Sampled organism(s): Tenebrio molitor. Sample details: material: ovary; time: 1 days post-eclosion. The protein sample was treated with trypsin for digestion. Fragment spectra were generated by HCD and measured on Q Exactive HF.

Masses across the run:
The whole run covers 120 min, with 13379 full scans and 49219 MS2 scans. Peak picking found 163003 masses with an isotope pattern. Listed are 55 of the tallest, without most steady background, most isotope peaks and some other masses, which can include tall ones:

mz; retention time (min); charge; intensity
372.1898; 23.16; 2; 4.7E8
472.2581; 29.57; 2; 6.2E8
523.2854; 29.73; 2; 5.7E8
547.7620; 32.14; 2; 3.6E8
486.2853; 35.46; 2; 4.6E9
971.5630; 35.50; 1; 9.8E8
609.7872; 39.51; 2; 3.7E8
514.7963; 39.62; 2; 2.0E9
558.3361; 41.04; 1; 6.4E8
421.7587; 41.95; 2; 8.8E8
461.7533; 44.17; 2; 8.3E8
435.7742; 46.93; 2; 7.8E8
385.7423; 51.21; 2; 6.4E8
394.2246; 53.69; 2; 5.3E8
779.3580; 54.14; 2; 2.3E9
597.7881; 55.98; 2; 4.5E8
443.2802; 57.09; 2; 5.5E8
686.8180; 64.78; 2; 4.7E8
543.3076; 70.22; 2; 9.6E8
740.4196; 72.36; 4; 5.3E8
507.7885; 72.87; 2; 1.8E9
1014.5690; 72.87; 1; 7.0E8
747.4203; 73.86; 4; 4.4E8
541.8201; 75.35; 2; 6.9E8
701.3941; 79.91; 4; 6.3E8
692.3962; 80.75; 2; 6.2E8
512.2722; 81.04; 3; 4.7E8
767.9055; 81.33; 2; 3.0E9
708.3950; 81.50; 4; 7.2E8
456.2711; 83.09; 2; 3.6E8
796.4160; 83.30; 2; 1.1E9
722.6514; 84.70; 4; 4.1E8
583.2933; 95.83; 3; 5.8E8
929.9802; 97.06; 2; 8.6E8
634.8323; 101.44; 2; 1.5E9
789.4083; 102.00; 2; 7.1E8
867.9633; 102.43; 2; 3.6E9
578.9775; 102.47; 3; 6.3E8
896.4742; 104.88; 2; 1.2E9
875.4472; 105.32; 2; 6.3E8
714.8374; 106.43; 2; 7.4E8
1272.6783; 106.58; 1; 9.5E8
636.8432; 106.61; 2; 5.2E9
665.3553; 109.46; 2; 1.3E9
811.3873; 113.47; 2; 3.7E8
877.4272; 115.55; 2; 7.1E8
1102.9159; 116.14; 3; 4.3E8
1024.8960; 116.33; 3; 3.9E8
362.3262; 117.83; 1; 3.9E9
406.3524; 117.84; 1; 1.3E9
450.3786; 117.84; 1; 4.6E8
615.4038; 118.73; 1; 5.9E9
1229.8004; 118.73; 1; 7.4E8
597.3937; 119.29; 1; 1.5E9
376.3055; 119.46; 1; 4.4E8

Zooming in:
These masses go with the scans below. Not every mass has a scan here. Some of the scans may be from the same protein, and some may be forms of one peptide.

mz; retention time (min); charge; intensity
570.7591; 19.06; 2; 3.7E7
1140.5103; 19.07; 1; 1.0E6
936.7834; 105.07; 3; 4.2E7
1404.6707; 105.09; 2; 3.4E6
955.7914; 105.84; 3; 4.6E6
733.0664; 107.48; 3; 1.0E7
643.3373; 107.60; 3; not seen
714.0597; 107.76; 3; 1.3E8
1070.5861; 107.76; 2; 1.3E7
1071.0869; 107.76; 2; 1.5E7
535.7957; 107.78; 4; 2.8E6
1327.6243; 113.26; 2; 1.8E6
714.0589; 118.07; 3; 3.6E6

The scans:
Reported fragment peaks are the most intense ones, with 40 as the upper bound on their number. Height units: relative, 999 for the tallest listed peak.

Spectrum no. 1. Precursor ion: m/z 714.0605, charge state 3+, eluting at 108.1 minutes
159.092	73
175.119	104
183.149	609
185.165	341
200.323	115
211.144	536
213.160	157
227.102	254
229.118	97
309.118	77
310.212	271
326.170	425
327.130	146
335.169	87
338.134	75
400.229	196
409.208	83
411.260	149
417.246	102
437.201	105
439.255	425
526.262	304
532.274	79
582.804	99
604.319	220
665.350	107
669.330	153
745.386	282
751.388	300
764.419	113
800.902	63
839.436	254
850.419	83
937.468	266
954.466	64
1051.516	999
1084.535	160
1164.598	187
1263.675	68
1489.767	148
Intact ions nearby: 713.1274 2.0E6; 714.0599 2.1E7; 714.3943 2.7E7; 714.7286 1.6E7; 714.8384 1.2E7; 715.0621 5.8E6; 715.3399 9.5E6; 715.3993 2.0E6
Candidate: IVPIVEPEVLPDGIHDLER, probability 99%
Source protein: Fructose-bisphosphate aldolase (GEV33_013695, A0A8J6LDK0)
Peak labels: 175.119 is y1 | 183.149 is int(PI-CO) | 185.165 is a2 | 211.144 is int(PI) | 213.160 is b2 | 227.102 is int(EP) | 229.118 is int(VE) | 310.212 is b3 | 326.170 is int(VEP) | 335.169 is y5++ | 417.246 is y3 | 439.255 is int(PIVE) | 526.262 is y9++ | 532.274 is y4 | 582.804 is y10++ | 665.350 is int(PIVEPE) | 669.330 is y5 | 745.386 is y13++ | 800.902 is y14-H2O++ | 839.436 is y7 | 954.466 is y8 | 1051.516 is y9 | 1164.598 is y10 | 1263.675 is y11 | 1489.767 is y13

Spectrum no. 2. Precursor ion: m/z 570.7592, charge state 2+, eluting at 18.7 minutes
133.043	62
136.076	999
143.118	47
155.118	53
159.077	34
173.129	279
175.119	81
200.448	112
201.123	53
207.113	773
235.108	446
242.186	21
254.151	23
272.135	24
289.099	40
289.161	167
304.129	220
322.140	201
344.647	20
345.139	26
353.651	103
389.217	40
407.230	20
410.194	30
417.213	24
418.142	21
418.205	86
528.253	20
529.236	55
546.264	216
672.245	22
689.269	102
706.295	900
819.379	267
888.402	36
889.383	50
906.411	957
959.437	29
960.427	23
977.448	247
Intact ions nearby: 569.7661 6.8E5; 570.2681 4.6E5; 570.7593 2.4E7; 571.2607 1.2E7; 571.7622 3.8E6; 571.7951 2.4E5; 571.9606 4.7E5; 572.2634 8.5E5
Candidate: YASIC[Carbamidomethyl]QENR, probability 99%
Source protein: Fructose-bisphosphate aldolase (GEV33_013695, A0A8J6LDK0)
Peak labels: 133.043 is immonium C(cam) | 136.076 is immonium Y | 159.077 is int(AS) | 173.129 is int(SI-CO) | 175.119 is y1 | 201.123 is int(SI) | 207.113 is a2 | 235.108 is b2 | 272.135 is y2-NH3 | 289.099 is int(C[Carbamidomethyl]Q) | 289.161 is y2 | 304.129 is b3-H2O | 322.140 is b3 | 344.647 is y5-H2O++ | 345.139 is y5-NH3++ | 353.651 is y5++ | 410.194 is y6++ | 417.213 is b4-H2O | 418.142 is int(C[Carbamidomethyl]QE) | 418.205 is y3 | 528.253 is y4-H2O | 529.236 is y4-NH3 | 546.264 is y4 | 689.269 is y5-NH3 | 706.295 is y5 | 819.379 is y6 | 888.402 is y7-H2O | 889.383 is y7-NH3 | 906.411 is y7 | 959.437 is y8-H2O | 960.427 is y8-NH3 | 977.448 is y8

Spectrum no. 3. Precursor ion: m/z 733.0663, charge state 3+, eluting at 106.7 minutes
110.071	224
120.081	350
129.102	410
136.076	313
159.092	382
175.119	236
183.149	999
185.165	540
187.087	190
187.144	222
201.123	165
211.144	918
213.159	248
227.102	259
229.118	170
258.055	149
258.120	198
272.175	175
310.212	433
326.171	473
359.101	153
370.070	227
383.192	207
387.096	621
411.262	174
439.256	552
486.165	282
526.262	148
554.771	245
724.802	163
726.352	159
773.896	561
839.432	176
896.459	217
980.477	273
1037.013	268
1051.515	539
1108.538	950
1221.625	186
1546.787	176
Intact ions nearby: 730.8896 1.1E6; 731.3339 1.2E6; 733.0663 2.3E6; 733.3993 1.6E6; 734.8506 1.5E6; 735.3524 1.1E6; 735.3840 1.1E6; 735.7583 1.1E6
Candidate: IVPIVEPEVLPDGIH[Carbamidomethyl]DLER, probability 40% / IVPIVEPEVLPDGIHDLE[Carbamidomethyl]R, probability 15% / IVPIVEPEVLPDGIHD[Carbamidomethyl]LER, probability 15%
The doubt is over which residue is modified.
Source protein: Fructose-bisphosphate aldolase (GEV33_013695, A0A8J6LDK0), if the peptide is right
Peak labels for the leading candidate: 110.071 is immonium H | 175.119 is y1 | 185.165 is a2 | 213.159 is b2 | 310.212 is b3 | 326.171 is int(VEP) | 383.192 is int(LPDG) | 439.256 is int(PIVE) | 554.771 is y9++ | 726.352 is y5 | 773.896 is y13++ | 839.432 is y6 | 896.459 is y7 | 1108.538 is y9 | 1221.625 is y10 | 1546.787 is y13

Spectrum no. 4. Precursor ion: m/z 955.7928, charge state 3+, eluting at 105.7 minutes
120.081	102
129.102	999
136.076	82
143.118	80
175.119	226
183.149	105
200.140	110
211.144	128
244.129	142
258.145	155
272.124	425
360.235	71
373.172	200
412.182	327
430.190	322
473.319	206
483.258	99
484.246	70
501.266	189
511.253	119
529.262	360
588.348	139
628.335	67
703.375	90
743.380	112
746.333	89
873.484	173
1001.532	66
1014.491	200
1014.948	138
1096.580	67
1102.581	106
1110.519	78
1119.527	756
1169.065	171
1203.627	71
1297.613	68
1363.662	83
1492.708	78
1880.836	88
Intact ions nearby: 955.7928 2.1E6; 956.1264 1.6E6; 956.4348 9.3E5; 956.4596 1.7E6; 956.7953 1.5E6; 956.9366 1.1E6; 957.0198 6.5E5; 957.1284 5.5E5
Candidate: [Carbamidomethyl]-VDTGVVPLFGSEDEC[Carbamidomethyl]TTQGLDDLGKR, probability 70%
Source protein: Fructose-bisphosphate aldolase (GEV33_013695, A0A8J6LDK0), if the peptide is right
Peak labels: 120.081 is immonium F | 129.102 is a1 | 175.119 is y1 | 183.149 is int(PL-CO) | 211.144 is int(PL) | 244.129 is a2 | 258.145 is int(TGV) | 272.124 is b2 | 360.235 is y3 | 373.172 is b3 | 412.182 is b4-H2O | 430.190 is b4 | 473.319 is y4 | 501.266 is y9++ | 511.253 is b5-H2O | 529.262 is b5 | 588.348 is y5 | 628.335 is b6 | 703.375 is y6 | 873.484 is y8 | 1001.532 is y9 | 1102.581 is y10 | 1110.519 is y20-H2O++ | 1119.527 is y20++ | 1169.065 is y21++ | 1203.627 is y11 | 1297.613 is y24++ | 1363.662 is y12 | 1492.708 is y13 | 1880.836 is y17

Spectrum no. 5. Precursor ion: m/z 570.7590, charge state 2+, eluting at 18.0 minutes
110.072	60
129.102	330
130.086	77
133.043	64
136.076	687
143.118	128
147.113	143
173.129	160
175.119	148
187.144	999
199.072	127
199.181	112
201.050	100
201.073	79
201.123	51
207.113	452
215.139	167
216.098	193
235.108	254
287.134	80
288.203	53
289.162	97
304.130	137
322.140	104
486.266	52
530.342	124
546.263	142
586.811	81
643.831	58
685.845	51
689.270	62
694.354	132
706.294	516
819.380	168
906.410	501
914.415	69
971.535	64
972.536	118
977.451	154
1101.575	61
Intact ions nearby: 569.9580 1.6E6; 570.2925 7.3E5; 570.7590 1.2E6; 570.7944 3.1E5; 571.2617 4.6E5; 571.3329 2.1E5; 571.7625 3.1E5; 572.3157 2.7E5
Same precursor as scan 2. The peaks in common include scan 2's b3, y1, y2, y4, y5, y6, y7 and y8.
Candidate: YASIC[Carbamidomethyl]QENR, probability 99%
Source protein: Fructose-bisphosphate aldolase (GEV33_013695, A0A8J6LDK0)
Peak labels: 133.043 is immonium C(cam) | 136.076 is immonium Y | 173.129 is int(SI-CO) | 175.119 is y1 | 201.123 is int(SI) | 207.113 is a2 | 235.108 is b2 | 289.162 is y2 | 304.130 is b3-H2O | 322.140 is b3 | 546.263 is y4 | 689.270 is y5-NH3 | 706.294 is y5 | 819.380 is y6 | 906.410 is y7 | 977.451 is y8

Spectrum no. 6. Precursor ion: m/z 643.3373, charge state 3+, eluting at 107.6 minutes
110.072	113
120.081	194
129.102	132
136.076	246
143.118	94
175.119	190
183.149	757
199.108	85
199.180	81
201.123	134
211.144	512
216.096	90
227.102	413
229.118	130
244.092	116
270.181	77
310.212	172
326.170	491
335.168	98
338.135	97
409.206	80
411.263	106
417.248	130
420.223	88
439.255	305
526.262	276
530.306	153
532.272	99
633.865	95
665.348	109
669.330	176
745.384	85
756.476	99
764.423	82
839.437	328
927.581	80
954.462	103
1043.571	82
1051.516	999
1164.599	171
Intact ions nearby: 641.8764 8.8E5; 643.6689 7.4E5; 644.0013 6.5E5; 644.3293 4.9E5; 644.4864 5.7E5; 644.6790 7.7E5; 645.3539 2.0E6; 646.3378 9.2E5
Relative to scan 1, this peptide measures about 212.17 Da lighter. Recurring here: scan 1's y5, y5++, y7, y8, y9, y9++, y10 and y13++.
Candidate: PIVEPEVLPDGIHDLER, probability 90%
Source protein: Fructose-bisphosphate aldolase (GEV33_013695, A0A8J6LDK0)
Peak labels: 110.072 is immonium H | 175.119 is y1 | 183.149 is a2 | 199.108 is int(EP-CO) | 201.123 is int(VE-CO) | 211.144 is b2 | 227.102 is int(EP) | 229.118 is int(VE) | 310.212 is b3 | 326.170 is int(VEP) | 335.168 is y5++ | 411.263 is a4 | 417.248 is y3 | 420.223 is y7++ | 439.255 is b4 | 526.262 is y9++ | 532.272 is y4 | 665.348 is b6 | 669.330 is y5 | 745.384 is y13++ | 764.423 is b7 | 839.437 is y7 | 954.462 is y8 | 1051.516 is y9 | 1164.599 is y10

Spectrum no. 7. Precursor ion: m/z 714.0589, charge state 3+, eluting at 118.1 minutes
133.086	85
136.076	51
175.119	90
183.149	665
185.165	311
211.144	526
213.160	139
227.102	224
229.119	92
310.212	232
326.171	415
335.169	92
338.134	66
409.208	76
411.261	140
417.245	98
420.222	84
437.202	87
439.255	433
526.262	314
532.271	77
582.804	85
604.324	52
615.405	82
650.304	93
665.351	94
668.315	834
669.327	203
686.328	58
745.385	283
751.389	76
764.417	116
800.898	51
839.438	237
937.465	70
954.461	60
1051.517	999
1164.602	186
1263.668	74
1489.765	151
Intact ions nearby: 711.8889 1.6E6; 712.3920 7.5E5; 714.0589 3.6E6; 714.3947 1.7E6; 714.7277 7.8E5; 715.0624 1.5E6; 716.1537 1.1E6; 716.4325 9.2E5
Same precursor as scan 1, but 10 min later. The peaks in common include scan 1's y8, y9, y9++, y10, y10++, y11, y13 and y13++.
Candidate: IVPIVEPEVLPDGIHDLER, probability 99%
Source protein: Fructose-bisphosphate aldolase (GEV33_013695, A0A8J6LDK0)
Peak labels: 175.119 is y1 | 183.149 is int(PI-CO) | 185.165 is a2 | 211.144 is int(PI) | 213.160 is b2 | 227.102 is int(EP) | 229.119 is int(VE) | 310.212 is b3 | 326.171 is int(VEP) | 335.169 is y5++ | 417.245 is y3 | 420.222 is y7++ | 439.255 is int(PIVE) | 526.262 is y9++ | 532.271 is y4 | 582.804 is y10++ | 665.351 is int(PIVEPE) | 669.327 is y5 | 745.385 is y13++ | 800.898 is y14-H2O++ | 839.438 is y7 | 954.461 is y8 | 1051.517 is y9 | 1164.602 is y10 | 1263.668 is y11 | 1489.765 is y13

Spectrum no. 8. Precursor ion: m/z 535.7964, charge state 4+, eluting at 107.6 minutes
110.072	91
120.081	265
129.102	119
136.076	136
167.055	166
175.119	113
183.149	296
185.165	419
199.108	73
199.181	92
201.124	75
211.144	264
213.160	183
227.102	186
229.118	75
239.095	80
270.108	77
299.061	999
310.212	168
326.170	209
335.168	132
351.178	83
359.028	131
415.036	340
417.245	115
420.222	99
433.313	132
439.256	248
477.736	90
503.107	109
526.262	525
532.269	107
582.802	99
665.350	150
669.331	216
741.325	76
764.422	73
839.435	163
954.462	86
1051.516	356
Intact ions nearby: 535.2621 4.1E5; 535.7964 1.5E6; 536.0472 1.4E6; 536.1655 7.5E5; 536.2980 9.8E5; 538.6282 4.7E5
Same neutral mass as scan 7, at another charge, but 10 min earlier. Shared peaks include scan 7's y5, y5++, y7, y7++, y8, y9, y9++ and y10++.
Candidate: IVPIVEPEVLPDGIHDLER, probability 99%
Source protein: Fructose-bisphosphate aldolase (GEV33_013695, A0A8J6LDK0)
Peak labels: 110.072 is immonium H | 175.119 is y1 | 183.149 is int(PI-CO) | 185.165 is a2 | 199.108 is int(EP-CO) | 201.124 is int(VE-CO) | 211.144 is int(PI) | 213.160 is b2 | 227.102 is int(EP) | 229.118 is int(VE) | 270.108 is int(PDG) | 310.212 is b3 | 326.170 is int(VEP) | 335.168 is y5++ | 351.178 is y9+++ | 417.245 is y3 | 420.222 is y7++ | 439.256 is int(PIVE) | 477.736 is y8++ | 526.262 is y9++ | 532.269 is y4 | 582.802 is y10++ | 665.350 is int(PIVEPE) | 669.331 is y5 | 839.435 is y7 | 954.462 is y8 | 1051.516 is y9

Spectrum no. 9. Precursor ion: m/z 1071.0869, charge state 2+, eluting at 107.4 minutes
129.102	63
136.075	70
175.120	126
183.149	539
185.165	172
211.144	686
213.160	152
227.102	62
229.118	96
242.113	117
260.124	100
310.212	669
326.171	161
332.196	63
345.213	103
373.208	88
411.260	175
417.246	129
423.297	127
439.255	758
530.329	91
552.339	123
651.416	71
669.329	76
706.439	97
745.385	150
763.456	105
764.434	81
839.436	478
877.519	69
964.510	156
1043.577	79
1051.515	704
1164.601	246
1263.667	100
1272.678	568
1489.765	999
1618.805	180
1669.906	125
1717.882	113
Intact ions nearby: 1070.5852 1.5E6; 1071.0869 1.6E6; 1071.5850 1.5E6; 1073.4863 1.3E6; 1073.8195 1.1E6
Candidate: IVPIVEPEVLPDGIHDLER as its M+1 isotope, probability 99%
Source protein: Fructose-bisphosphate aldolase (GEV33_013695, A0A8J6LDK0)
Peak labels: 175.120 is y1 | 183.149 is int(PI-CO) | 185.165 is a2 | 211.144 is int(PI) | 213.160 is b2 | 227.102 is int(EP) | 229.118 is int(VE) | 310.212 is b3 | 326.171 is int(VEP) | 417.246 is y3 | 423.297 is b4 | 439.255 is int(PIVE) | 669.329 is y5 | 745.385 is y13++ | 839.436 is y7 | 964.510 is y17++ | 1051.515 is y9 | 1164.601 is y10 | 1263.667 is y11 | 1489.765 is y13 | 1618.805 is y14 | 1717.882 is y15

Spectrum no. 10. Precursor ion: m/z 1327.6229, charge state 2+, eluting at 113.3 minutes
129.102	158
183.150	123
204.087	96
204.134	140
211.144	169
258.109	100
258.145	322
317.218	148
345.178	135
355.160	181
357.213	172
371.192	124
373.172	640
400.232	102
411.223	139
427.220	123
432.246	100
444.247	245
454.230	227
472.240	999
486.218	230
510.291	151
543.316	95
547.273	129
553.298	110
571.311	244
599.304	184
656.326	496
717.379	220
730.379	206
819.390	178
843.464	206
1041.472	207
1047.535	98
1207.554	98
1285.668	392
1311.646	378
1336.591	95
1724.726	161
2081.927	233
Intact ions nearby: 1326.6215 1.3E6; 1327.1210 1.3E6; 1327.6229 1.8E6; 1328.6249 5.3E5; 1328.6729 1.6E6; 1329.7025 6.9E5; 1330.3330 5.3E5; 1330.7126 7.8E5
Candidate: VDTGVVPLFGSEDEC[Carbamidomethyl]TTQGLDDLGK as its M+2 isotope, probability 98%
Source protein: Fructose-bisphosphate aldolase (GEV33_013695, A0A8J6LDK0)
Peak labels: 129.102 is y1-H2O | 183.150 is int(PL-CO) | 204.134 is y2 | 211.144 is int(PL) | 258.145 is int(TGV) | 317.218 is y3 | 345.178 is a4 | 355.160 is b4-H2O | 357.213 is int(TGVV) | 373.172 is b4 | 432.246 is y4 | 444.247 is a5 | 454.230 is b5-H2O | 472.240 is b5 | 543.316 is a6 | 547.273 is y5 | 553.298 is b6-H2O | 571.311 is b6 | 717.379 is y7 | 1041.472 is y19++ | 1047.535 is y10 | 1207.554 is y11 | 1336.591 is y12 | 1724.726 is y16 | 2081.927 is y19

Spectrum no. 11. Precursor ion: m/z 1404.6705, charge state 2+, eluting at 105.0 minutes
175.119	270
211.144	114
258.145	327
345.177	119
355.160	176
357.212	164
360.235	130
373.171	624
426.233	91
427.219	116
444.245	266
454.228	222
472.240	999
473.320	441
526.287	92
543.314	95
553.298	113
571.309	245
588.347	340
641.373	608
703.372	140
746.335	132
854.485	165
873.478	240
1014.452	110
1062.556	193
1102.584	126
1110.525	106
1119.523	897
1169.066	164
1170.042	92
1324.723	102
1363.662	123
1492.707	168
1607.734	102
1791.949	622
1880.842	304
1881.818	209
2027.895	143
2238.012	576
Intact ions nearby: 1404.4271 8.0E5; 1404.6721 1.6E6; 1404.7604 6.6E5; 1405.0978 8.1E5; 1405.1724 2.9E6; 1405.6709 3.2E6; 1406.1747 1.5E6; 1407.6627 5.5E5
Candidate: VDTGVVPLFGSEDEC[Carbamidomethyl]TTQGLDDLGKR, probability 98%
Source protein: Fructose-bisphosphate aldolase (GEV33_013695, A0A8J6LDK0)
Peak labels: 175.119 is y1 | 211.144 is int(PL) | 258.145 is int(TGV) | 345.177 is a4 | 355.160 is b4-H2O | 357.212 is int(TGVV) | 360.235 is y3 | 373.171 is b4 | 444.245 is a5 | 454.228 is b5-H2O | 472.240 is b5 | 473.320 is y4 | 543.314 is a6 | 553.298 is b6-H2O | 571.309 is b6 | 588.347 is y5 | 703.372 is y6 | 873.478 is y8 | 1014.452 is y18++ | 1102.584 is y10 | 1110.525 is y20-H2O++ | 1119.523 is y20++ | 1363.662 is y12 | 1492.707 is y13 | 1607.734 is y14 | 1880.842 is y17 | 2027.895 is y18

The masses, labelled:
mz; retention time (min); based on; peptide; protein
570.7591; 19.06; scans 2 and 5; YASIC[Carbamidomethyl]QENR; Fructose-bisphosphate aldolase (A0A8J6LDK0)
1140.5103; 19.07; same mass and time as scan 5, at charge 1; YASIC[Carbamidomethyl]QENR; Fructose-bisphosphate aldolase (A0A8J6LDK0)
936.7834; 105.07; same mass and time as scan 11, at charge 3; VDTGVVPLFGSEDEC[Carbamidomethyl]TTQGLDDLGKR; Fructose-bisphosphate aldolase (A0A8J6LDK0)
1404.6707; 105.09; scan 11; VDTGVVPLFGSEDEC[Carbamidomethyl]TTQGLDDLGKR; Fructose-bisphosphate aldolase (A0A8J6LDK0)
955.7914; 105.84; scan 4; [Carbamidomethyl]-VDTGVVPLFGSEDEC[Carbamidomethyl]TTQGLDDLGKR (uncertain); Fructose-bisphosphate aldolase (A0A8J6LDK0), if the peptide is right
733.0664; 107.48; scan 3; IVPIVEPEVLPDGIH[Carbamidomethyl]DLER (only a guess); Fructose-bisphosphate aldolase (A0A8J6LDK0), if the peptide is right
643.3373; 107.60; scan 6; PIVEPEVLPDGIHDLER; Fructose-bisphosphate aldolase (A0A8J6LDK0)
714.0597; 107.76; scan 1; IVPIVEPEVLPDGIHDLER; Fructose-bisphosphate aldolase (A0A8J6LDK0)
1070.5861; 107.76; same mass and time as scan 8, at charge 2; IVPIVEPEVLPDGIHDLER; Fructose-bisphosphate aldolase (A0A8J6LDK0)
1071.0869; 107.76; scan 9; IVPIVEPEVLPDGIHDLER as its M+1 isotope; Fructose-bisphosphate aldolase (A0A8J6LDK0)
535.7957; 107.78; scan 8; IVPIVEPEVLPDGIHDLER; Fructose-bisphosphate aldolase (A0A8J6LDK0)
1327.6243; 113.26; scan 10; VDTGVVPLFGSEDEC[Carbamidomethyl]TTQGLDDLGK as its M+2 isotope; Fructose-bisphosphate aldolase (A0A8J6LDK0)
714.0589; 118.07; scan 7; IVPIVEPEVLPDGIHDLER; Fructose-bisphosphate aldolase (A0A8J6LDK0)

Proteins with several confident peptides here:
- Scans 1, 2, 5, 6, 7, 8, 9, 10 and 11: 5 peptides of Fructose-bisphosphate aldolase (GEV33_013695, A0A8J6LDK0). These scans cover residues 432-457 and 497-524 of its 878 residues. Scans 3 and 4 may belong here too.